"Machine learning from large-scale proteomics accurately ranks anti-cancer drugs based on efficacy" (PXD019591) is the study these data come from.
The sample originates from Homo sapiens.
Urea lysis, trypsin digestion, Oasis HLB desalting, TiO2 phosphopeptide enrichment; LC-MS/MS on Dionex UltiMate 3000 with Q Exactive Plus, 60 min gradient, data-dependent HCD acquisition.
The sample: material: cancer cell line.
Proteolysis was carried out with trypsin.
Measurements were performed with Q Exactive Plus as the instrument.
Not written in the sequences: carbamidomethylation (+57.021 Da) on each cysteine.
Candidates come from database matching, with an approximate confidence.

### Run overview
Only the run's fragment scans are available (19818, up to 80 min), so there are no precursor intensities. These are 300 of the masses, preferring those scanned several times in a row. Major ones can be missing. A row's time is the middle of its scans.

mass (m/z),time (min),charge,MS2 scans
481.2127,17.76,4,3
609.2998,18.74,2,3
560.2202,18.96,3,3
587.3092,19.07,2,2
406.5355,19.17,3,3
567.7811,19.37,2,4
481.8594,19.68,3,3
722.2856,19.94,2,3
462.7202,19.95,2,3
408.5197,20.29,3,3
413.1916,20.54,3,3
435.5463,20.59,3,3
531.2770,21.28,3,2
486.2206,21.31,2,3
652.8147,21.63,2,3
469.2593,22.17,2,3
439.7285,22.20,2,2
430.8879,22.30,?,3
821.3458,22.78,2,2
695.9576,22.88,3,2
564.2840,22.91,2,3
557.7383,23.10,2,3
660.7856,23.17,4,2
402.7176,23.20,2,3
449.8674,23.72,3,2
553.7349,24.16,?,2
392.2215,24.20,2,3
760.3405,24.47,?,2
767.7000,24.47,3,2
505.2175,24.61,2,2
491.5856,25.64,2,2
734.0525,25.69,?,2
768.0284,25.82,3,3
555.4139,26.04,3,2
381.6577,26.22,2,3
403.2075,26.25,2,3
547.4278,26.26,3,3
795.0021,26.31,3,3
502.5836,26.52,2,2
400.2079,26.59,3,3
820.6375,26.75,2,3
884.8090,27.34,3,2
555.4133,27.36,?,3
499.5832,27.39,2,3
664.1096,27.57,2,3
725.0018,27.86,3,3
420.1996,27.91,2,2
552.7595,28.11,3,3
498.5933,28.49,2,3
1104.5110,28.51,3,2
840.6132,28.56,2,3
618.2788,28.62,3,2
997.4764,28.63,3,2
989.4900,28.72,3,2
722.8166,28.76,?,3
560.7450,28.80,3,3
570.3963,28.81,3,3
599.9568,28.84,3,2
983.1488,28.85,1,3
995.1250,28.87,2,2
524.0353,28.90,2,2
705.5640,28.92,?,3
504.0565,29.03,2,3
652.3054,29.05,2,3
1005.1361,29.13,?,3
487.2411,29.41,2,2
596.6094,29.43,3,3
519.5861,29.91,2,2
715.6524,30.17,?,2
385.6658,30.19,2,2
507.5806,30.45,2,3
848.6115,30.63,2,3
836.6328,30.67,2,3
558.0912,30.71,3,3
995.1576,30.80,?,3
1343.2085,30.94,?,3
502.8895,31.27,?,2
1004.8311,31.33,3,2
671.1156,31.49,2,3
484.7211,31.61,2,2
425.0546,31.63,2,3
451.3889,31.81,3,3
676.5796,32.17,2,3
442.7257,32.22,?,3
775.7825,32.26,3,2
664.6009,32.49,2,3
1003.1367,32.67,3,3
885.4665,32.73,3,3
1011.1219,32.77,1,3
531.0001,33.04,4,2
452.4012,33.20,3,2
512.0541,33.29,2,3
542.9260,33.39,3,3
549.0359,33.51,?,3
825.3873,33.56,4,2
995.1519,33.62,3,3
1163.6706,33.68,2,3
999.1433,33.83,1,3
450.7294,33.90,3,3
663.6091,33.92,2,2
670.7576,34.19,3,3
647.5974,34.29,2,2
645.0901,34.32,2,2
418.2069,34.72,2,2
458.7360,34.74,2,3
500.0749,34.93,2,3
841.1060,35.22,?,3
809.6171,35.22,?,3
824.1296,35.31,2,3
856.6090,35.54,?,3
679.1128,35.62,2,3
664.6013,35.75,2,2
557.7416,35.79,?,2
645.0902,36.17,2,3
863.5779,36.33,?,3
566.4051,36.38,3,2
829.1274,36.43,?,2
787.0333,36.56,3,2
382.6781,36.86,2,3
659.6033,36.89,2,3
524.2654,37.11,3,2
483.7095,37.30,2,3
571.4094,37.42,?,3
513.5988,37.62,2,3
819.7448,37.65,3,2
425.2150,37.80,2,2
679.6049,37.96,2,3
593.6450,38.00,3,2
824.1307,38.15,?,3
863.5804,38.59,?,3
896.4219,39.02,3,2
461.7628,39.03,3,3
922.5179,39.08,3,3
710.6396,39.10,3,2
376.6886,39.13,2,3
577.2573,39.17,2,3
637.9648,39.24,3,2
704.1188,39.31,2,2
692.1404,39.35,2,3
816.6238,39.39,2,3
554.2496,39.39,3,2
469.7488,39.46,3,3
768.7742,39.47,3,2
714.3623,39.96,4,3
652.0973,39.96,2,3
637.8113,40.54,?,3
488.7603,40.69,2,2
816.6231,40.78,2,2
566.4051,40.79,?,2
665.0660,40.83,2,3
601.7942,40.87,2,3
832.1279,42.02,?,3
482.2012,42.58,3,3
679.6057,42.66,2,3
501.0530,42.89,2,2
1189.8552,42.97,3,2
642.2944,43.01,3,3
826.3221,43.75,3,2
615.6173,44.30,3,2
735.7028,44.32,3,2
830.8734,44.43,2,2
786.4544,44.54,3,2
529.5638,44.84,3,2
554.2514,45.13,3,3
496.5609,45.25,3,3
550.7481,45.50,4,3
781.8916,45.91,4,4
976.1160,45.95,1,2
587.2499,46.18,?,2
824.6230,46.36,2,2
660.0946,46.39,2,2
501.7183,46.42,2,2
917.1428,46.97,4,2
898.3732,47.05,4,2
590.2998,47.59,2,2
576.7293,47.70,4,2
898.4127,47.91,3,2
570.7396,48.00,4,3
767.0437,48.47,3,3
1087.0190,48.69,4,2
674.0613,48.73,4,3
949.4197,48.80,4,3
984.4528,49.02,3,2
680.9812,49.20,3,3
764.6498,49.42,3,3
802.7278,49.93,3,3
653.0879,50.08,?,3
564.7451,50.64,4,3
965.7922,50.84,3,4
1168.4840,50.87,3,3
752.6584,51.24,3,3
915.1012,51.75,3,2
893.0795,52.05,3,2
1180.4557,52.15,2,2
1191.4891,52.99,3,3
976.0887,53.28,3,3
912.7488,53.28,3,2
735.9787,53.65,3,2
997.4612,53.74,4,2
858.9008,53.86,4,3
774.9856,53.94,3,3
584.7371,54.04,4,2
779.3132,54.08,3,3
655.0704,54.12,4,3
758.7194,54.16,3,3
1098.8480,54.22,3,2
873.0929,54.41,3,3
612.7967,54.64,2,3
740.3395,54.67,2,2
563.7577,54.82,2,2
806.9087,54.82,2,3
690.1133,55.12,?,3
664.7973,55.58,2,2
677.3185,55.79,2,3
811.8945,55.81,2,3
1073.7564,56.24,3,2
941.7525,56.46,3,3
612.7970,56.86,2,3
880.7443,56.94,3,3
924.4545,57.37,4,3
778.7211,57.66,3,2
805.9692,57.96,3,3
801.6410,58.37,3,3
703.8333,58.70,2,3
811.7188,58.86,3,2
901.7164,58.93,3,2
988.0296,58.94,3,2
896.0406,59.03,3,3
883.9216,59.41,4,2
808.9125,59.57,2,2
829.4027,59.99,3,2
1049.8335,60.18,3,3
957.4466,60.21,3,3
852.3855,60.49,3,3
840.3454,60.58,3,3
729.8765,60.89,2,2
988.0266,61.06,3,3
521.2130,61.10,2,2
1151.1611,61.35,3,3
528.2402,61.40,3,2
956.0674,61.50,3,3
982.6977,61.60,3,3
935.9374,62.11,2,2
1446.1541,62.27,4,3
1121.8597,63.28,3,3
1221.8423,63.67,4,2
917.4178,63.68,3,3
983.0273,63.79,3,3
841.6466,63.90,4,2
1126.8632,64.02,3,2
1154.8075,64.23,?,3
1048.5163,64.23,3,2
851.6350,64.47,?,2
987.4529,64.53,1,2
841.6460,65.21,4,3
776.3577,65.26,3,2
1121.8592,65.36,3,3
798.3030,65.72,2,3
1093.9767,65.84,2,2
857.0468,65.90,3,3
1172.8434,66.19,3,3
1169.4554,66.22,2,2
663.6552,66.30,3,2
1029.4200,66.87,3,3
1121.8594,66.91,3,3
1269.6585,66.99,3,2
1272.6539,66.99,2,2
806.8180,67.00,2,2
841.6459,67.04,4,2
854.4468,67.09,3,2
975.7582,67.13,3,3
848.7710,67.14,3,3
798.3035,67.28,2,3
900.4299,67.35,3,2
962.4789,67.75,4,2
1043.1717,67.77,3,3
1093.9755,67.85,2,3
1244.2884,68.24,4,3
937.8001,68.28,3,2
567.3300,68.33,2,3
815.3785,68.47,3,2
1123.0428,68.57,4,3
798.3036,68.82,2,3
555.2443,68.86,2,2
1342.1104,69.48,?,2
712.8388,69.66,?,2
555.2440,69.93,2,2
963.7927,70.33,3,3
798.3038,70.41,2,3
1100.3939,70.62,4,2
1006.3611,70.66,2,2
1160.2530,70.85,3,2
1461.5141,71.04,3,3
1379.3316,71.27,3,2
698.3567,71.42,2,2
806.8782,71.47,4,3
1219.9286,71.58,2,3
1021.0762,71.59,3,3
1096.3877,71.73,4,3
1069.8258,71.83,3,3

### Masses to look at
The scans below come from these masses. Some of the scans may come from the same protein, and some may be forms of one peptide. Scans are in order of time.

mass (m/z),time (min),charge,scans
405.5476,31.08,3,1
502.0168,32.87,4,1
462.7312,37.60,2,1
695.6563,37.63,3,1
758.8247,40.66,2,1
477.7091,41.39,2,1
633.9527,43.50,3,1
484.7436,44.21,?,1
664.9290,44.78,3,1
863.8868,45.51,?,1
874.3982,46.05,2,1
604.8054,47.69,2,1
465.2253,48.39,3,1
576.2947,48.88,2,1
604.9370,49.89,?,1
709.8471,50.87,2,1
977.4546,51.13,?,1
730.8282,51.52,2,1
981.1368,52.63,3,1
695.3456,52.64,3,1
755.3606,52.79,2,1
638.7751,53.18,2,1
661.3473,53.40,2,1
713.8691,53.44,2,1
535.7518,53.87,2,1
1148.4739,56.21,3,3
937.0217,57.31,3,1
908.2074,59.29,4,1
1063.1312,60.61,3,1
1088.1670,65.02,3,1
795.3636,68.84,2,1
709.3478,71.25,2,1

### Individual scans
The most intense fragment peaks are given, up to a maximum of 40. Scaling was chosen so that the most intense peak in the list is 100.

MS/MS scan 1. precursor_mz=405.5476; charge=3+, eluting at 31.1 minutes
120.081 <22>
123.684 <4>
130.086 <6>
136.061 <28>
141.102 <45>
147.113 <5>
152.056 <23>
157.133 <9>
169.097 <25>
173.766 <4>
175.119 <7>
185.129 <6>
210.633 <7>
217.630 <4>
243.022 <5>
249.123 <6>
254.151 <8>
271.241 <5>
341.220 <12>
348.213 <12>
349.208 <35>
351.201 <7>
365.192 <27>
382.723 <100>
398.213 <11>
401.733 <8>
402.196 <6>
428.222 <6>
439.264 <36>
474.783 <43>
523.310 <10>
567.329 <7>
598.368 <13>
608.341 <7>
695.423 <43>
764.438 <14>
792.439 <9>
Peaks accounted for:
* 147.113 = y1 +K
* 341.220 = y3 +PP
* 598.368 = y5 +TR
* 695.423 = y6 +P
* 348.213 = y6++
* 169.097 = b2 +AP
* 130.086 = y1-NH3
* 764.438 = y7-H3PO4
* 382.723 = y7-H3PO4++
* 439.264 = y8-H3PO4++
* 474.783 = y9-H3PO4++
* 523.310 = y10-H3PO4++
* 141.102 = a2
* 157.133 = AL-CO internal
* 185.129 = AL internal
Proposed peptide: APALS[+79.9663]PTRPPK
Estimated confidence: high, 99%

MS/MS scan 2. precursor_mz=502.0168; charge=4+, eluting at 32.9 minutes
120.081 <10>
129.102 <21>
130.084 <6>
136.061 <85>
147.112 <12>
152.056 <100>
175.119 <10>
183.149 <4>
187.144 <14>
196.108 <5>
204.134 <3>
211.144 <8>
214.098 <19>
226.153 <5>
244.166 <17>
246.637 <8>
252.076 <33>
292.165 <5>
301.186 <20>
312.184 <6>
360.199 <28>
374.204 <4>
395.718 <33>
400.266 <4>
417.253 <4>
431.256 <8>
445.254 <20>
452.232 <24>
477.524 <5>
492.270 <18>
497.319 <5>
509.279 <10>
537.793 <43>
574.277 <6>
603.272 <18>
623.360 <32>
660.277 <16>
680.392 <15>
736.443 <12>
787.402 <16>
Peaks accounted for:
* 175.119 = y1 +R
* 400.266 = y3 +PK
* 497.319 = y4 +P
* 492.270 = b4
* 246.637 = b4++
* 360.199 = b6++ +VQ
* 395.718 = b7++ +A
* 445.254 = b8++ +V
* 509.279 = b9++ +Q
* 537.793 = b10++ +G
* 623.360 = y6-H3PO4
* 312.184 = y6-H3PO4++
* 736.443 = y7-H3PO4
* 417.253 = y8-H3PO4++
* 477.524 = precursor-H3PO4++++
Proposed peptide: RTPHVQAVQGPLGS[+79.9663]PPKR
Estimated confidence: high, 99%

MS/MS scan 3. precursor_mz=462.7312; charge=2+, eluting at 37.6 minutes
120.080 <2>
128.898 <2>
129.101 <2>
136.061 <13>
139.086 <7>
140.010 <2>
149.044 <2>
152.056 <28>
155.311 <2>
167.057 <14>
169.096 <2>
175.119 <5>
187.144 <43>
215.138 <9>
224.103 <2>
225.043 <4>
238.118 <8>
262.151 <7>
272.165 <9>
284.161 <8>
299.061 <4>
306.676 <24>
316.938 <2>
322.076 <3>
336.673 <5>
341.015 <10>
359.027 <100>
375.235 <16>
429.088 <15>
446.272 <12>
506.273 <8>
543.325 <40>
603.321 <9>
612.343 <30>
Peaks accounted for:
* 175.119 = y1 +R
* 262.151 = y2 +S
* 375.235 = y3 +I
* 446.272 = y4 +A
* 543.325 = y5 +P
* 272.165 = y5++
* 215.138 = b2 +TL
* 612.343 = y6-H3PO4
* 306.676 = y6-H3PO4++
* 284.161 = b3-H3PO4
* 187.144 = a2
* 169.096 = PA internal
Proposed peptide: TLS[+79.9663]PAISR
Estimated confidence: high, 99%

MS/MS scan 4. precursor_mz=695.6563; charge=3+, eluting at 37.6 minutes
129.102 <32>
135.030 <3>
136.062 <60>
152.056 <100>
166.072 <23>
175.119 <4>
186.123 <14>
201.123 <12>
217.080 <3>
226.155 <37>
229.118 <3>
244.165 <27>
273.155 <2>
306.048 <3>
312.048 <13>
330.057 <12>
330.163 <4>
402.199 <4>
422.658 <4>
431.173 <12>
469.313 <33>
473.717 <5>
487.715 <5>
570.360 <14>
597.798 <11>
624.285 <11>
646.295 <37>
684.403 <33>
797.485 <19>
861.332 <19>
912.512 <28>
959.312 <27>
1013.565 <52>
Peaks accounted for:
* 244.165 = y2 +PK
* 469.313 = y4 +PK
* 570.360 = y5 +T
* 684.403 = y6 +N
* 797.485 = y7 +I
* 912.512 = y8 +D
* 1013.565 = y9 +T
* 186.123 = b2 +GK
* 273.155 = b3 +S
* 402.199 = b4 +E
* 959.312 = b8
* 129.102 = y1-H2O
* 226.155 = y2-H2O
* 861.332 = b8-H3PO4
* 431.173 = b8-H3PO4++
* 487.715 = b9-H3PO4++
* 201.123 = DI-CO internal
* 217.080 = SE internal
* 229.118 = DI internal
* 330.163 = DIT internal
Proposed peptide: GKSES[+79.9663]QM[+15.9949]DITDINTPKPK
Estimated confidence: high, 98%

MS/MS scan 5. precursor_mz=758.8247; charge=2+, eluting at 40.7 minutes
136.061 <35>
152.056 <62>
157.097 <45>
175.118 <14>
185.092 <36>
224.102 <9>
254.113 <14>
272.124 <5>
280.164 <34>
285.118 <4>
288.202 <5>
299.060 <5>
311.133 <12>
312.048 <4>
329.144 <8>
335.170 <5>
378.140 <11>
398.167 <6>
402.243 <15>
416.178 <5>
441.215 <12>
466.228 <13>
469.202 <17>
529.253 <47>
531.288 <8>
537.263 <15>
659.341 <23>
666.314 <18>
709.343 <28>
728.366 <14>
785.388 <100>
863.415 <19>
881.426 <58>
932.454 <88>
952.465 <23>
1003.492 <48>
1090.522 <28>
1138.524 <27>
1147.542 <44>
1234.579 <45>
Peaks accounted for:
* 175.118 = y1 +R
* 288.202 = y2 +L
* 402.243 = y3 +N
* 531.288 = y4 +E
* 659.341 = y5 +Q
* 185.092 = b2 +SP
* 272.124 = b3 +S
* 329.144 = b4 +G
* 416.178 = b5 +S
* 728.366 = y6-H3PO4
* 785.388 = y7-H3PO4
* 932.454 = y8-H3PO4
* 1003.492 = y9-H3PO4
* 1090.522 = y10-H3PO4
* 1147.542 = y11-H3PO4
* 1234.579 = y12-H3PO4
* 666.314 = y13-H3PO4++
* 254.113 = b3-H2O
* 311.133 = b4-H2O
* 398.167 = b5-H2O
* 469.202 = b6-H2O
* 157.097 = a2
Proposed peptide: SPSGSAFGS[+79.9663]QENLR
Estimated confidence: high, 99%

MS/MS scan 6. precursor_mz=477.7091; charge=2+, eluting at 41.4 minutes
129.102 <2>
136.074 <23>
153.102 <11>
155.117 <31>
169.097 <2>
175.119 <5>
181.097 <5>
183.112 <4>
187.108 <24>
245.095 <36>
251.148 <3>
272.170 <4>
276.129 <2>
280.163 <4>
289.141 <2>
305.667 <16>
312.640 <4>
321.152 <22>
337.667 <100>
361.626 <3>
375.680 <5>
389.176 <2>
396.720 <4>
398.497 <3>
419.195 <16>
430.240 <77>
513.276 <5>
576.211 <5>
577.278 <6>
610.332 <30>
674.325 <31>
Peaks accounted for:
* 175.119 = y1 +R
* 430.240 = y4 +PAS
* 577.278 = y5 +M[+15.9949]
* 289.141 = y5++
* 674.325 = y6 +P
* 337.667 = y6++
* 513.276 = y5-CH4SO
* 610.332 = y6-CH4SO
* 305.667 = y6-CH4SO++
* 183.112 = b2-H3PO4
* 280.163 = b3-H3PO4
* 169.097 = PA internal
* 245.095 = PM[+15.9949] internal
Proposed peptide: S[+79.9663]IPM[+15.9949]PASR
Estimated confidence: high, 98%

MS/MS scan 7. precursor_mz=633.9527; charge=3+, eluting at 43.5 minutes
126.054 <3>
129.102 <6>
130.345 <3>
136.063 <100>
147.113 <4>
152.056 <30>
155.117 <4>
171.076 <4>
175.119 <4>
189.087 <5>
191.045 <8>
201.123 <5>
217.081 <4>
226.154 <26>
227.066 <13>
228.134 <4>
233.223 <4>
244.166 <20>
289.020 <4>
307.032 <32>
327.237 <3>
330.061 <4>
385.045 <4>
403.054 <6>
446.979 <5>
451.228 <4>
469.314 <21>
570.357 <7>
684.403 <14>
Peaks accounted for:
* 147.113 = y1 +K
* 244.166 = y2 +P
* 469.314 = y4 +PK
* 570.357 = y5 +T
* 684.403 = y6 +N
* 217.081 = b2 +SE
* 129.102 = y1-H2O
* 226.154 = y2-H2O
* 189.087 = a2
Proposed peptide: SES[+79.9663]QM[+15.9949]DITDINTPKPK
Estimated confidence: low, 45%
Competing matches: SESQM[+15.9949]DIT[+79.9663]DINTPKPK - low, 40%

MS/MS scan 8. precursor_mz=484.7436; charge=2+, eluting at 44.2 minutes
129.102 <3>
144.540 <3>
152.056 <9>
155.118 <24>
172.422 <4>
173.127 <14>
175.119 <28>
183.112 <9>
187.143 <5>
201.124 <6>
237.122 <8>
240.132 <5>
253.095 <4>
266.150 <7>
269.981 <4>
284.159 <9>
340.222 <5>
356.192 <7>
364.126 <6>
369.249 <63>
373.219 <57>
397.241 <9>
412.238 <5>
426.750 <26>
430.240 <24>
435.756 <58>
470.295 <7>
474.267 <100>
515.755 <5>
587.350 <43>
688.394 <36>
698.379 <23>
Peaks accounted for:
* 175.119 = y1 +R
* 373.219 = y3 +PT
* 474.267 = y4 +T
* 587.350 = y5 +L
* 688.394 = y6 +T
* 356.192 = y3-NH3
* 183.112 = b2-H3PO4
* 284.159 = b3-H3PO4
* 364.126 = b3-H2O
* 397.241 = b4-H3PO4
* 253.095 = a2
* 435.756 = precursor-H3PO4++
Proposed peptide: S[+79.9663]LTLTPTR
Estimated confidence: high, 99%

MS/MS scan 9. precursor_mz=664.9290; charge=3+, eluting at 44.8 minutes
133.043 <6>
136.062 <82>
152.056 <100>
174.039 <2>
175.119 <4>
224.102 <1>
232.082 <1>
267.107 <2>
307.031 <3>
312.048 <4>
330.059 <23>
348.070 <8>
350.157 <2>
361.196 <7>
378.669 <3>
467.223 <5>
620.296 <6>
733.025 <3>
Peaks accounted for:
* 175.119 = y1 +R
* 361.196 = y2 +W
* 620.296 = y4 +CV
* 267.107 = b2 +HE
* 467.223 = b4 +SI
* 133.043 = immonium C(cam)
Proposed peptide: HESIYCGGGSS[+79.9663]SACVWR
Estimated confidence: very low, 30%
Competing matches: HESIYCGGGS[+79.9663]SSACVWR - very low, 25%; HESIYCGGGSSS[+79.9663]ACVWR - very low, 20%; HESIY[+79.9663]CGGGSSSACVWR - very low, 10%

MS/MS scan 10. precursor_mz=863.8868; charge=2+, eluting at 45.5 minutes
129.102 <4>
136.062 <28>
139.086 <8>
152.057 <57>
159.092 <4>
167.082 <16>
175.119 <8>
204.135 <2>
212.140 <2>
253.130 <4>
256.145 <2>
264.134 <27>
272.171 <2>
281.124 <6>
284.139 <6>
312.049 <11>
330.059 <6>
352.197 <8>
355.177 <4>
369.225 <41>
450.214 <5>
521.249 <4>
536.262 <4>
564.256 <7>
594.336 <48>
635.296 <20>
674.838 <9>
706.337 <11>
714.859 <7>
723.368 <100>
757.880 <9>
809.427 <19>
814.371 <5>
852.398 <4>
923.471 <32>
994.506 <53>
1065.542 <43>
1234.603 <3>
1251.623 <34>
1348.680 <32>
Peaks accounted for:
* 175.119 = y1 +R
* 272.171 = y2 +P
* 369.225 = y3 +P
* 594.336 = y5 +PQ
* 809.427 = y7 +SQ
* 923.471 = y8 +N
* 994.506 = y9 +A
* 1065.542 = y10 +A
* 1251.623 = y11 +W
* 1348.680 = y12 +P
* 674.838 = y12++
* 723.368 = y13++ +P
* 352.197 = y3-NH3
* 1234.603 = y11-NH3
* 714.859 = y13-NH3++
* 757.880 = y14-H3PO4++
* 281.124 = b4-H3PO4
* 564.256 = b6-H3PO4
* 635.296 = b7-H3PO4
* 706.337 = b8-H3PO4
* 256.145 = PW-CO internal
* 284.139 = PW internal
* 355.177 = PWA internal
* 159.092 = immonium W
Proposed peptide: GGS[+79.9663]PPWAANSQPQPPR
Estimated confidence: high, 99%

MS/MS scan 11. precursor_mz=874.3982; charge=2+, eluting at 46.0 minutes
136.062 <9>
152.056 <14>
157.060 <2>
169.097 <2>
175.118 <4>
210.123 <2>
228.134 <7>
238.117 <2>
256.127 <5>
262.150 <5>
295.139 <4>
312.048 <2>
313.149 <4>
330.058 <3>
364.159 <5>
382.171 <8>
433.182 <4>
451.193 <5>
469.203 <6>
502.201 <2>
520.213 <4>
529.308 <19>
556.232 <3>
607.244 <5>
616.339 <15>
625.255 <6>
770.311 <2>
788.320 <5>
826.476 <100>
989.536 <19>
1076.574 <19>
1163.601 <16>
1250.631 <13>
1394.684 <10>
Peaks accounted for:
* 175.118 = y1 +R
* 262.150 = y2 +S
* 529.308 = y5 +PAV
* 616.339 = y6 +S
* 826.476 = y8 +PI
* 989.536 = y9 +Y
* 1076.574 = y10 +S
* 1163.601 = y11 +S
* 1250.631 = y12 +S
* 1394.684 = y14 +GS
* 157.060 = b2-H3PO4
* 256.127 = b3-H3PO4
* 313.149 = b4-H3PO4
* 169.097 = PA internal
Proposed peptide: SS[+79.9663]VGSSSSYPISPAVSR
Estimated confidence: medium, 65%
Competing matches: S[+79.9663]SVGSSSSYPISPAVSR - very low, 35%

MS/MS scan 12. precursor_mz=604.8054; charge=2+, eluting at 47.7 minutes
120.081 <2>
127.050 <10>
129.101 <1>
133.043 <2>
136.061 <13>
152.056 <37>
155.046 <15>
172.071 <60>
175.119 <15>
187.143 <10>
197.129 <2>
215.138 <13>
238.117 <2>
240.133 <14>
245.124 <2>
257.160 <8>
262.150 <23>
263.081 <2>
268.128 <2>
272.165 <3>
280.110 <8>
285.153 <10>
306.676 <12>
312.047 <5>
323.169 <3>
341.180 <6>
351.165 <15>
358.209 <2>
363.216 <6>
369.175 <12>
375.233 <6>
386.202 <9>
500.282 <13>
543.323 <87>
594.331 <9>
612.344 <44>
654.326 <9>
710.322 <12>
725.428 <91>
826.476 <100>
Relative to scan 3, the neutral mass is about 284.15 Da heavier. Shared peaks include that scan's y1, y2, y3, y5 and y5++.
Peaks accounted for:
* 175.119 = y1 +R
* 262.150 = y2 +S
* 375.233 = y3 +I
* 543.323 = y5 +PA
* 272.165 = y5++
* 710.322 = y6 +S[+79.9663]
* 172.071 = b2 +GN
* 285.153 = b3 +I
* 386.202 = b4 +T
* 245.124 = y2-NH3
* 358.209 = y3-NH3
* 612.344 = y6-H3PO4
* 306.676 = y6-H3PO4++
* 725.428 = y7-H3PO4
* 363.216 = y7-H3PO4++
* 826.476 = y8-H3PO4
* 155.046 = b2-NH3
* 268.128 = b3-NH3
* 369.175 = b4-NH3
* 257.160 = a3
* 187.143 = IT-CO internal
* 197.129 = IT-H2O internal
* 215.138 = IT internal
Proposed peptide: GNITLS[+79.9663]PAISR
Estimated confidence: high, 99%

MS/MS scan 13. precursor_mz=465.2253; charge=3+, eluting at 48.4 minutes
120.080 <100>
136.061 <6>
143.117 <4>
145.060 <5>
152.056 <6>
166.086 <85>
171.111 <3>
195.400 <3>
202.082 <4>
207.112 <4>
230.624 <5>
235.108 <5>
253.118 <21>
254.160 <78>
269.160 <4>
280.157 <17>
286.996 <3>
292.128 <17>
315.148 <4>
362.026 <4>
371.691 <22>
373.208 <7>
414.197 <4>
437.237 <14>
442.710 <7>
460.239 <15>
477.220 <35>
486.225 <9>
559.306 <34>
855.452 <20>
Peaks accounted for:
* 166.086 = y1 +F
* 253.118 = y2 +S
* 254.160 = b2 +RP
* 414.197 = b7++
* 442.710 = b8++ +G
* 486.225 = b9++ +S
* 235.108 = y2-H2O
* 292.128 = y3-H2O
* 373.208 = b3-H2O
* 460.239 = b4-H3PO4
* 230.624 = b4-H3PO4++
* 559.306 = b5-H3PO4
* 280.157 = b5-H3PO4++
* 437.237 = b9-H3PO4++
* 477.220 = b9-H2O++
* 143.117 = IG-CO internal
* 145.060 = GS internal
* 171.111 = IG internal
* 202.082 = GGS internal
* 120.080 = immonium F
Proposed peptide: RPHS[+79.9663]VIGGSLGSF
Estimated confidence: high, 99%

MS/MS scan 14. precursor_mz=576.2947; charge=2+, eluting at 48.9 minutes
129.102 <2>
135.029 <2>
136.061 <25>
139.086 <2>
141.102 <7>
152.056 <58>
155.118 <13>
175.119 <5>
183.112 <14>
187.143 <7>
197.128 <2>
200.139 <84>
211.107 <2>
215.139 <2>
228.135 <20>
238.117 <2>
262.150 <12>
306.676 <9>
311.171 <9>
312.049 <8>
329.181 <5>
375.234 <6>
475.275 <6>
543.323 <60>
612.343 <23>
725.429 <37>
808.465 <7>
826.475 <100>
Against scan 12, the neutral mass is about 57.02 Da lighter. Shared peaks include that scan's y1, y2, y3 and y5. Moved by the same mass: scan 12's b3 to 228.135 (b2 here), b4 to 329.181 (b3 here).
Peaks accounted for:
* 175.119 = y1 +R
* 262.150 = y2 +S
* 375.234 = y3 +I
* 543.323 = y5 +PA
* 228.135 = b2 +NI
* 329.181 = b3 +T
* 612.343 = y6-H3PO4
* 306.676 = y6-H3PO4++
* 725.429 = y7-H3PO4
* 826.475 = y8-H3PO4
* 211.107 = b2-NH3
* 311.171 = b3-H2O
* 200.139 = a2
* 187.143 = IT-CO internal
* 197.128 = IT-H2O internal
* 215.139 = IT internal
Proposed peptide: NITLS[+79.9663]PAISR
Estimated confidence: high, 99%

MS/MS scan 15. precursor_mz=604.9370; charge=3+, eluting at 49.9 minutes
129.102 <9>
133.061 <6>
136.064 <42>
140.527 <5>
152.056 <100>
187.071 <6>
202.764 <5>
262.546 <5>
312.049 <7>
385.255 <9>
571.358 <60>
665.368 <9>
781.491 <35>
Peaks accounted for:
* 385.255 = y3 +PLR
* 571.358 = y5 +SV
* 781.491 = y7 +PI
Proposed peptide: S[+79.9663]QSSSNCSNPISVPLR
Estimated confidence: very low, 25%
Competing matches: SQS[+79.9663]SSNCSNPISVPLR - very low, 10%; SQSSSNCS[+79.9663]NPISVPLR - very low, 5%; SQSS[+79.9663]SNCSNPISVPLR - very low, 5%

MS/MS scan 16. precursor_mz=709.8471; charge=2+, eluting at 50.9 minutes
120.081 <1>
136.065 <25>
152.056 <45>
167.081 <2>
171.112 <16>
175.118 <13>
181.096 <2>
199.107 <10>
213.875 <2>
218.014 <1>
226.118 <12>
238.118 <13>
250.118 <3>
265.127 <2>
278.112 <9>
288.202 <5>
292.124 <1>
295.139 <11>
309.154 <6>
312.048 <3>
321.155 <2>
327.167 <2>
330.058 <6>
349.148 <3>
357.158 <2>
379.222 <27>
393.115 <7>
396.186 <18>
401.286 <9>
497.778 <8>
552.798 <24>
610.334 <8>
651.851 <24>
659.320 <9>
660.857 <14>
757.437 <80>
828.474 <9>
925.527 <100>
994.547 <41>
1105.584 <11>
Peaks accounted for:
* 175.118 = y1 +R
* 288.202 = y2 +L
* 401.286 = y3 +L
* 757.437 = y6 +PCV
* 379.222 = y6++
* 828.474 = y7 +A
* 925.527 = y8 +P
* 659.320 = y11++ +PQS[+79.9663]
* 199.107 = b2 +TP
* 327.167 = b3 +Q
* 994.547 = y9-H3PO4
* 497.778 = y9-H3PO4++
* 610.334 = y11-H3PO4++
* 181.096 = b2-H2O
* 309.154 = b3-H2O
* 396.186 = b4-H3PO4
* 171.112 = a2
* 660.857 = precursor-H3PO4++
* 226.118 = PQ internal
* 357.158 = PCV internal
* 393.115 = PQS[+79.9663] internal
Proposed peptide: TPQS[+79.9663]PAPCVLLR
Estimated confidence: high, 99%

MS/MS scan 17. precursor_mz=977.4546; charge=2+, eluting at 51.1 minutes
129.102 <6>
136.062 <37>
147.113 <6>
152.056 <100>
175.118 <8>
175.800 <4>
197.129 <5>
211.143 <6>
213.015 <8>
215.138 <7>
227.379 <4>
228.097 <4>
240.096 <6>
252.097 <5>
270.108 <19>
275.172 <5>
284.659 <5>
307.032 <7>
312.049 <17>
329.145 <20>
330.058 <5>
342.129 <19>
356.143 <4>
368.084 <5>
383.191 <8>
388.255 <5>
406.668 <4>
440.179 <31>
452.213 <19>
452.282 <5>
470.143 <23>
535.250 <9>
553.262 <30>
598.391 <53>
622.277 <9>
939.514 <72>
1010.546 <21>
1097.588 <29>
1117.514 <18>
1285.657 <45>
Peaks accounted for:
* 147.113 = y1 +K
* 275.172 = y2 +Q
* 388.255 = y3 +L
* 598.391 = y5 +PL
* 939.514 = y8 +PDE
* 1010.546 = y9 +A
* 1097.588 = y10 +S
* 1285.657 = y12 +ST
* 129.102 = y1-H2O
* 329.145 = b4-H3PO4
* 342.129 = PDE internal
Proposed peptide: T[+79.9663]SSAELSTSAPDEPLLQK
Estimated confidence: low, 40%
Competing matches: TSS[+79.9663]AELSTSAPDEPLLQK - very low, 35%; TS[+79.9663]SAELSTSAPDEPLLQK - very low, 20%

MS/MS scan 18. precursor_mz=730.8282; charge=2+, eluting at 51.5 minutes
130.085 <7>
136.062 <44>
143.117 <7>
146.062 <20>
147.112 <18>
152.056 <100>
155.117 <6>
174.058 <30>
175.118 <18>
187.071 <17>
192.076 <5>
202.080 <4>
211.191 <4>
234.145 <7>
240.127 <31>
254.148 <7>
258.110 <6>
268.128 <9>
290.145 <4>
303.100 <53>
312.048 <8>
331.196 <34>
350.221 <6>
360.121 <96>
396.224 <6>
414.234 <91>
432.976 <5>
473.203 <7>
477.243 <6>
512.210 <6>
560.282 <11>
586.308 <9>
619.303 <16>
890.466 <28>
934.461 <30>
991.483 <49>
Peaks accounted for:
* 147.112 = y1 +K
* 234.145 = y2 +S
* 331.196 = y3 +P
* 512.210 = y4 +T[+79.9663]
* 174.058 = b1 +[+42.0106]-M
* 303.100 = b2 +E
* 360.121 = b3 +G
* 473.203 = b4 +I
* 130.085 = y1-NH3
* 414.234 = y4-H3PO4
* 890.466 = y8-H3PO4
* 146.062 = a1
* 187.071 = EG internal
* 202.080 = SN internal
* 477.243 = SNFK internal
Proposed peptide: [+42.0106]-MEGISNFKT[+79.9663]PSK
Estimated confidence: high, 98%

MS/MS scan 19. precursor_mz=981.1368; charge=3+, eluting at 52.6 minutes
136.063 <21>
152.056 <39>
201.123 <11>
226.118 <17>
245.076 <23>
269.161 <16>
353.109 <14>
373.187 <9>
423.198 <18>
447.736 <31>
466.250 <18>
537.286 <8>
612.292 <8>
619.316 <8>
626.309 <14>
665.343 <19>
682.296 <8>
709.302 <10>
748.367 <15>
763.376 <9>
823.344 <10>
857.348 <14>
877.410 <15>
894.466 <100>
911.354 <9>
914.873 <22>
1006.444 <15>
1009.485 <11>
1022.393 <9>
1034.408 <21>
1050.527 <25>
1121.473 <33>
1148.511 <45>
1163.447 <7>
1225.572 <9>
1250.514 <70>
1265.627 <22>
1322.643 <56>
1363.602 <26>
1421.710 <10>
Peaks accounted for:
* 466.250 = y4
* 537.286 = y5 +A
* 665.343 = y7 +GA
* 1265.627 = y13
* 1322.643 = y14 +G
* 1421.710 = y15 +V
* 709.302 = b7
* 823.344 = b9 +GG
* 1148.511 = b12 +PLD
* 1050.527 = b12-H3PO4
* 226.118 = APG internal
* 373.187 = PQF internal
Proposed peptide: RGSGS[+79.9663]ALGGPLDPQFVGPSDTSLGAAPGHR
Estimated confidence: low, 45%
Competing matches: RGS[+79.9663]GSALGGPLDPQFVGPSDTSLGAAPGHR - low, 40%

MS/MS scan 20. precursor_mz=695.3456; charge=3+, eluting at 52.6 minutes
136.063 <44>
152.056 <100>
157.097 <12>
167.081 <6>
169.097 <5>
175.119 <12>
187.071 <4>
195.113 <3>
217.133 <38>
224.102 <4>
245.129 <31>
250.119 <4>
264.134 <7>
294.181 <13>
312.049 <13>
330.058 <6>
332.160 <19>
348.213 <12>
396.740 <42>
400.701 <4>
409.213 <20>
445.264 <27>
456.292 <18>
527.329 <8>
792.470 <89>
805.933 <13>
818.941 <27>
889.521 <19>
Peaks accounted for:
* 175.119 = y1 +R
* 456.292 = y4 +PLA
* 527.329 = y5 +A
* 348.213 = y7++ +PA
* 792.470 = y8 +P
* 396.740 = y8++
* 889.521 = y9 +P
* 445.264 = y9++
* 245.129 = b2 +PF
* 332.160 = b3 +S
* 217.133 = a2
* 169.097 = PA internal
* 195.113 = PP internal
* 294.181 = PPV internal
Proposed peptide: PFSPPVTSNTS[+79.9663]PPPAAPLAR
Estimated confidence: low, 55%
Competing matches: PFSPPVTS[+79.9663]NTSPPPAAPLAR - very low, 15%; PFSPPVTSNT[+79.9663]SPPPAAPLAR - very low, 10%; PFSPPVT[+79.9663]SNTSPPPAAPLAR - very low, 5%

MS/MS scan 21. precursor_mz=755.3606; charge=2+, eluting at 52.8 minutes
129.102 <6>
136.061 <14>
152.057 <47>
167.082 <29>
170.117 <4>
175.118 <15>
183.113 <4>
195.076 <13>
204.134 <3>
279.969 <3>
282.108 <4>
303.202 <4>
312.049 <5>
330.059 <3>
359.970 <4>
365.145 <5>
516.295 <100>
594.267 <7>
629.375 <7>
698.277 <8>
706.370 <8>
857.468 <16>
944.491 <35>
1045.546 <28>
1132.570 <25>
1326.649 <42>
Peaks accounted for:
* 175.118 = y1 +R
* 516.295 = y4 +PLM
* 629.375 = y5 +I
* 857.468 = y7 +NN
* 944.491 = y8 +S
* 1045.546 = y9 +T
* 1132.570 = y10 +S
* 183.113 = b2-H3PO4
* 706.370 = precursor-H3PO4++
Proposed peptide: IS[+79.9663]PSTSNNIPLMR
Estimated confidence: high, 99%

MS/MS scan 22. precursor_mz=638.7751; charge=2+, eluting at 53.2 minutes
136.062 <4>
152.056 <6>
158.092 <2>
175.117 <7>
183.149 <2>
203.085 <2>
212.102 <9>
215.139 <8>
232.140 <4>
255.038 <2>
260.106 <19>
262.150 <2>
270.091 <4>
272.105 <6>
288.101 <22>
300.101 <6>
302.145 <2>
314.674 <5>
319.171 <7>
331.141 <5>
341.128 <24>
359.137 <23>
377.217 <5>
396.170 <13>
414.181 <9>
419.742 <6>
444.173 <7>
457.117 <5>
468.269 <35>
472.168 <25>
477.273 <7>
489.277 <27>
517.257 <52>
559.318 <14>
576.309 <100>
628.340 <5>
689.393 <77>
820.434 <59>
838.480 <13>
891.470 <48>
Peaks accounted for:
* 175.117 = y1 +R
* 232.140 = y2 +G
* 319.171 = y3 +S
* 489.277 = y5 +GL
* 576.309 = y6 +S
* 689.393 = y7 +I
* 820.434 = y8 +M
* 891.470 = y9 +A
* 255.038 = b2 +SS[+79.9663]
* 457.117 = b4 +MA
* 158.092 = y1-NH3
* 302.145 = y3-NH3
* 288.101 = b3-H3PO4
* 359.137 = b4-H3PO4
* 203.085 = MA internal
Proposed peptide: SS[+79.9663]MAMISGLSGR
Estimated confidence: medium, 65%
Competing matches: S[+79.9663]SMAMISGLSGR - very low, 35%

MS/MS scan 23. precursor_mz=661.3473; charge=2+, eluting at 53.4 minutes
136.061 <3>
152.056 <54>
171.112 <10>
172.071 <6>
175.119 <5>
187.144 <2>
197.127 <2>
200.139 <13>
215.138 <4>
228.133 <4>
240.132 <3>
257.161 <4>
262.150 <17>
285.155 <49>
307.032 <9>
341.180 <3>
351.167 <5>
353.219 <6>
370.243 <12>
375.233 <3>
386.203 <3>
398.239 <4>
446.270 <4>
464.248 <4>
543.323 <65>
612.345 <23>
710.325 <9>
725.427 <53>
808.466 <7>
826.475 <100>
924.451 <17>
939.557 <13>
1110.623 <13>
Compared with scan 12, the neutral mass is about 113.08 Da heavier. Shared peaks include scan 12's y1, y2, y3, y5 and y6. Moved by the same mass: scan 12's b2 to 285.155 (b3 here), b3 to 398.239 (b4 here).
Peaks accounted for:
* 175.119 = y1 +R
* 262.150 = y2 +S
* 375.233 = y3 +I
* 446.270 = y4 +A
* 543.323 = y5 +P
* 710.325 = y6 +S[+79.9663]
* 924.451 = y8 +TL
* 171.112 = b2 +IG
* 285.155 = b3 +N
* 398.239 = b4 +I
* 612.345 = y6-H3PO4
* 725.427 = y7-H3PO4
* 826.475 = y8-H3PO4
* 939.557 = y9-H3PO4
* 1110.623 = y11-H3PO4
* 257.161 = a3
* 370.243 = a4
* 172.071 = GN internal
* 187.144 = IT-CO internal
* 197.127 = IT-H2O internal
* 200.139 = NI-CO internal
* 215.138 = IT internal
* 228.133 = NI internal
* 386.203 = GNIT internal
Proposed peptide: IGNITLS[+79.9663]PAISR
Estimated confidence: high, 99%

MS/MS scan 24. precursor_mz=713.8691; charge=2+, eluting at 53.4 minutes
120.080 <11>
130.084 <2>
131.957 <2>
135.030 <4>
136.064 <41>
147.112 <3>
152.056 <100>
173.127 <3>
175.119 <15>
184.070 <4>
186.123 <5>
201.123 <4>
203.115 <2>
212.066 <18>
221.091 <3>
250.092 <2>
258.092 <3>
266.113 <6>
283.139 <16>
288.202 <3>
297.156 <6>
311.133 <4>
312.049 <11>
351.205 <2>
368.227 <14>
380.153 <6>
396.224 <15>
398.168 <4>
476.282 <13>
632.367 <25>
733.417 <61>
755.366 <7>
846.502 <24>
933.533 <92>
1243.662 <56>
Peaks accounted for:
* 175.119 = y1 +R
* 288.202 = y2 +I
* 476.282 = y4 +ST
* 632.367 = y6 +GV
* 733.417 = y7 +T
* 846.502 = y8 +L
* 933.533 = y9 +S
* 297.156 = b3-H3PO4
* 396.224 = b4-H3PO4
* 173.127 = SL-CO internal
* 201.123 = SL internal
Proposed peptide: LS[+79.9663]NVSLTGVSTIR
Estimated confidence: high, 99%

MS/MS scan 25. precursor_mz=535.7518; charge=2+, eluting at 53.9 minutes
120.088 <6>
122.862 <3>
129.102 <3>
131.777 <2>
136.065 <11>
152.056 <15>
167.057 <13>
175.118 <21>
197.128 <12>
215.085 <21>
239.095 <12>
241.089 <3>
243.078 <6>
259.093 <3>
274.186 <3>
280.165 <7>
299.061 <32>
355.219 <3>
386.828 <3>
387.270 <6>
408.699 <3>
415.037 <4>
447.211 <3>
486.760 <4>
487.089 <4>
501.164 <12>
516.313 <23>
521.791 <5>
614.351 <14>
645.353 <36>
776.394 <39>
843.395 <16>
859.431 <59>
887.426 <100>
Peaks accounted for:
* 175.118 = y1 +R
* 274.186 = y2 +V
* 387.270 = y3 +L
* 516.313 = y4 +E
* 645.353 = y5 +E
* 776.394 = y6 +M
* 859.431 = y7-H3PO4
* 197.128 = b2-H3PO4
* 486.760 = precursor-H3PO4++
* 259.093 = EE internal
Proposed peptide: IT[+79.9663]MEELVR
Estimated confidence: high, 99%

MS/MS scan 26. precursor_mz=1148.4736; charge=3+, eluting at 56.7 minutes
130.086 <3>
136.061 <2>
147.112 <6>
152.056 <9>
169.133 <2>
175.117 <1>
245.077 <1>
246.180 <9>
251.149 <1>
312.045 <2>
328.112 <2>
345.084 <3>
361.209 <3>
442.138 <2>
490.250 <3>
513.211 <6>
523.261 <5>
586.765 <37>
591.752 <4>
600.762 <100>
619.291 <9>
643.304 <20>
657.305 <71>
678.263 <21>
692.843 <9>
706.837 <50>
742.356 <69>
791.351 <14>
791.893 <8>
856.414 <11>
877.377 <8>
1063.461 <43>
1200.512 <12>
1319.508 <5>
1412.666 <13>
Peaks accounted for: none made
Proposed peptide: not identified

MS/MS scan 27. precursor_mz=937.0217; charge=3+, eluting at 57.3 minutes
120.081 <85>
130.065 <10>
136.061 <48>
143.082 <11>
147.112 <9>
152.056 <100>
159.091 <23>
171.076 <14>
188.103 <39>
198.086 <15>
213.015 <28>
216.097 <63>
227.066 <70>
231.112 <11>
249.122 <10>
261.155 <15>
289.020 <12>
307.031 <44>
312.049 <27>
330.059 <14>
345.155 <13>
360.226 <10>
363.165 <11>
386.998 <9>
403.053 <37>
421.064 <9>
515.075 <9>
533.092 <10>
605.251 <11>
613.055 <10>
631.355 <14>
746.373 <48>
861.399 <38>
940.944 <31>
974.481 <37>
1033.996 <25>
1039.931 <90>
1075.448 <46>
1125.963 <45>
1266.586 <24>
Peaks accounted for:
* 147.112 = y1 +K
* 261.155 = y2 +N
* 360.226 = y3 +V
* 631.355 = y5 +RD
* 746.373 = y6 +D
* 861.399 = y7 +D
* 974.481 = y8 +I
* 1266.586 = y10 +YE
* 216.097 = b2 +NT
* 363.165 = b3 +F
* 198.086 = b2-H2O
* 345.155 = b3-H2O
* 188.103 = a2
* 120.081 = immonium F
* 159.091 = immonium W
Proposed peptide: NTFTAWS[+79.9663]DEES[+79.9663]DYEIDDRDVNK
Estimated confidence: low, 55%
Competing matches: NTFT[+79.9663]AWS[+79.9663]DEESDYEIDDRDVNK - very low, 25%; NTFT[+79.9663]AWSDEES[+79.9663]DYEIDDRDVNK - very low, 10%

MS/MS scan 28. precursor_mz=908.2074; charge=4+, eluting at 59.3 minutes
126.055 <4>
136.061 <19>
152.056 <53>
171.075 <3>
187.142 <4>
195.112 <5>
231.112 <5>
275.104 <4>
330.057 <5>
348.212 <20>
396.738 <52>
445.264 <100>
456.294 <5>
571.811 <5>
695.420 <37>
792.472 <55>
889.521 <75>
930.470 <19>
Peaks accounted for:
* 456.294 = y4
* 695.420 = y7 +PAA
* 348.212 = y7++
* 792.472 = y8 +P
* 396.738 = y8++
* 889.521 = y9 +P
* 445.264 = y9++
* 930.470 = b17-H3PO4++
* 187.142 = a2
* 195.112 = PP internal
Proposed peptide: LTS[+79.9663]GKLSGINEIPRPFS[+79.9663]PPVTSNTSPPPAAPLAR
Estimated confidence: very low, 15%
Competing matches: LTSGKLS[+79.9663]GINEIPRPFS[+79.9663]PPVTSNTSPPPAAPLAR - very low, 15%; LT[+79.9663]SGKLSGINEIPRPFS[+79.9663]PPVTSNTSPPPAAPLAR - very low, 10%

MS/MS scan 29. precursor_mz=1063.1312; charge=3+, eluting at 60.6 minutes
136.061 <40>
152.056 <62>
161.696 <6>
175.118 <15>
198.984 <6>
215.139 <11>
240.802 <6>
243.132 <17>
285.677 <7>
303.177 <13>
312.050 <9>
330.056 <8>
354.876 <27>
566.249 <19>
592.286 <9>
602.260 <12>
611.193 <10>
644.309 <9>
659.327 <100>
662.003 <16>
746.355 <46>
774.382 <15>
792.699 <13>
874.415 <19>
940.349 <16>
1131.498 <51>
Peaks accounted for:
* 175.118 = y1 +R
* 303.177 = y2 +Q
* 659.327 = y5 +PCV
* 746.355 = y6 +S
* 874.415 = y7 +Q
* 1131.498 = y9 +PC
* 566.249 = y9++
* 592.286 = b6
* 602.260 = b11++
* 774.382 = b8-H3PO4
* 215.139 = LT internal
Proposed peptide: GSFSGRLS[+79.9663]PAYSLGSLTGAS[+79.9663]PCQSPCVQR
Estimated confidence: low, 45%
Competing matches: GSFS[+79.9663]GRLSPAYSLGSLTGAS[+79.9663]PCQSPCVQR - very low, 5%; GS[+79.9663]FSGRLSPAYSLGSLTGAS[+79.9663]PCQSPCVQR - very low, 5%; GSFSGRLS[+79.9663]PAYSLGS[+79.9663]LTGASPCQSPCVQR - very low, 5%

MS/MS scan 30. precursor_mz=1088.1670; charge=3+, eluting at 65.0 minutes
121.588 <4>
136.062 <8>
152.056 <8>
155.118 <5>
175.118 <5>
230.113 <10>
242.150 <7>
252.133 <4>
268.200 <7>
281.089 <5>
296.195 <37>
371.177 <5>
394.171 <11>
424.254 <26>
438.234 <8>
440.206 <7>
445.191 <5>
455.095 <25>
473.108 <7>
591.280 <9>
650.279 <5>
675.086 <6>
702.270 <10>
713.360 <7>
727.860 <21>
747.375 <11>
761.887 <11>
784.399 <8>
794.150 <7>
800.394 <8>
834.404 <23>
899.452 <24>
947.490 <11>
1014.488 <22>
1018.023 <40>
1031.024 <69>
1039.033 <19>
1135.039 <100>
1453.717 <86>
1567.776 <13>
Peaks accounted for:
* 175.118 = y1 +R
* 591.280 = y6
* 747.375 = y8 +GV
* 834.404 = y9 +S
* 947.490 = y10 +L
* 727.860 = y14++
* 1567.776 = y15 +L
* 784.399 = y15++
* 1135.039 = y21++
* 281.089 = b2 +S[+79.9663]L
* 394.171 = b3 +L
* 296.195 = b3-H3PO4
* 424.254 = b4-H3PO4
* 371.177 = PLC internal
* 445.191 = TDDL internal
* 702.270 = PSWTDD internal
Proposed peptide: S[+79.9663]LLQSEQQPSWTDDLPLCHLSGVGSASNR
Estimated confidence: fairly high, 90%

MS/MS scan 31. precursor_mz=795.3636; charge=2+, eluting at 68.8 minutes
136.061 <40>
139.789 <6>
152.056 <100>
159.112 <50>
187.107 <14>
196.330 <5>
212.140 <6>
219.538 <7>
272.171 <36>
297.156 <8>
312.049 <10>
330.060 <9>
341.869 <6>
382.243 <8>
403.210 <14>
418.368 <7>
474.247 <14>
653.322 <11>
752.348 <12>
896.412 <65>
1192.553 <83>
Peaks accounted for:
* 272.171 = y2 +PR
* 403.210 = y3 +M
* 474.247 = y4 +A
* 752.348 = y6 +FM
* 896.412 = y8 +GS
* 187.107 = b2 +SV
* 1192.553 = y12-H3PO4
* 653.322 = y13-H3PO4++
* 159.112 = a2
Proposed peptide: SVIGGS[+79.9663]LGSFMAMPR
Estimated confidence: high, 99%

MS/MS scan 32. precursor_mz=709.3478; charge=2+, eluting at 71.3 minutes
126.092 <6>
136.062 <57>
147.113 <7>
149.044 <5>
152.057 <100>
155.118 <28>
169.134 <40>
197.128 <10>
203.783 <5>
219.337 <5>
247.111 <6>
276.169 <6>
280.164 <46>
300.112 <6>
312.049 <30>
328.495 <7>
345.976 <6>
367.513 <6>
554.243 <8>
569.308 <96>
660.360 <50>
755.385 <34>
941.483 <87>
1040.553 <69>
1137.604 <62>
Peaks accounted for: none made
Proposed peptide: unknown

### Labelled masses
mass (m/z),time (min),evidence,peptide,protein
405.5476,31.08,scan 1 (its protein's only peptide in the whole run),APALS[+79.9663]PTRPPK,SORBS2 (or a close relative) (rests on one peptide)
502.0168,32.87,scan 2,RTPHVQAVQGPLGS[+79.9663]PPKR,PLEC
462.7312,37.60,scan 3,TLS[+79.9663]PAISR,FCHO2
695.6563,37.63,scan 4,GKSES[+79.9663]QM[+15.9949]DITDINTPKPK,MME
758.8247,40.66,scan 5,SPSGSAFGS[+79.9663]QENLR,DOCK7
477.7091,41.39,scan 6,S[+79.9663]IPM[+15.9949]PASR,IRS1
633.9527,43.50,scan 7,SES[+79.9663]QM[+15.9949]DITDINTPKPK (site uncertain),MME
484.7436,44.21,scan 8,S[+79.9663]LTLTPTR,CCDC88A
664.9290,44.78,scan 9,HESIYCGGGSS[+79.9663]SACVWR (site uncertain),OSBPL3
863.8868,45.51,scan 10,GGS[+79.9663]PPWAANSQPQPPR,MYLK
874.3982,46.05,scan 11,SS[+79.9663]VGSSSSYPISPAVSR (site uncertain),PLEC
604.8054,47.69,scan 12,GNITLS[+79.9663]PAISR,FCHO2
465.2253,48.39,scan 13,RPHS[+79.9663]VIGGSLGSF,CDK17
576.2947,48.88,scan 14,NITLS[+79.9663]PAISR,FCHO2
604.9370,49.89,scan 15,S[+79.9663]QSSSNCSNPISVPLR (only a guess),"IRS1, if the peptide is right"
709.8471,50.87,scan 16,TPQS[+79.9663]PAPCVLLR,FHOD1
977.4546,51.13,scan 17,T[+79.9663]SSAELSTSAPDEPLLQK (site uncertain),PRKD1
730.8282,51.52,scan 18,[+42.0106]-MEGISNFKT[+79.9663]PSK,PBK
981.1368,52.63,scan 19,RGSGS[+79.9663]ALGGPLDPQFVGPSDTSLGAAPGHR (site uncertain),FGD1
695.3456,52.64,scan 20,PFSPPVTSNTS[+79.9663]PPPAAPLAR (site uncertain),FCHO2
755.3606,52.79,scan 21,IS[+79.9663]PSTSNNIPLMR,PRKD1 (or a close relative)
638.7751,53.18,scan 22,SS[+79.9663]MAMISGLSGR (site uncertain),MYLK
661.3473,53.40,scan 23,IGNITLS[+79.9663]PAISR,FCHO2
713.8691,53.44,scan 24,LS[+79.9663]NVSLTGVSTIR,PRKD1
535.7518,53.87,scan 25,IT[+79.9663]MEELVR,PLEC
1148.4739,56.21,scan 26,unknown,-
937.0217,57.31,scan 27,NTFTAWS[+79.9663]DEES[+79.9663]DYEIDDRDVNK (site uncertain),LARP1
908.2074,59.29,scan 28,LTS[+79.9663]GKLSGINEIPRPFS[+79.9663]PPVTSNTSPPPAAPLAR (only a guess),"FCHO2, if the peptide is right"
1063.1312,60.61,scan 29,GSFSGRLS[+79.9663]PAYSLGSLTGAS[+79.9663]PCQSPCVQR (only a guess),"PHLDB1, if the peptide is right"
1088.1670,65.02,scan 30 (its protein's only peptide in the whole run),S[+79.9663]LLQSEQQPSWTDDLPLCHLSGVGSASNR,TAB1 (rests on one peptide)
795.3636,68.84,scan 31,SVIGGS[+79.9663]LGSFMAMPR,CDK17
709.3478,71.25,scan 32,unknown,-

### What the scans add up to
- Scans 2, 11 and 25: 3 peptides of Plectin (PLEC, Q15149). These scans cover residues 112-129, 4029-4036 and 4385-4401 of its 4684 residues.
- Scans 3, 12, 14, 20 and 23: 5 peptides of F-BAR domain only protein 2 (FCHO2, Q0JRZ9). These scans cover residues 381-392 and 486-505 of its 810 residues. Scan 28 may belong here too.
- Scans 4 and 7: 2 peptides of Neprilysin (MME, P08473). These scans cover residues 2-19 of its 750 residues.
- Scans 10 and 22: 2 peptides of Myosin light chain kinase, smooth muscle (MYLK, Q15746). These scans cover residues 303-318 and 1759-1770 of its 1914 residues.
- Scans 13 and 31: 2 peptides of Cyclin-dependent kinase 17 (CDK17, Q00537). These scans cover residues 72-89 of its 523 residues.
- Scans 17, 21 and 24: 3 peptides of Serine/threonine-protein kinase D1 (PRKD1, Q15139). These scans cover residues 204-234 and 396-408 of its 912 residues. 1 of the peptides could also come from a close relative.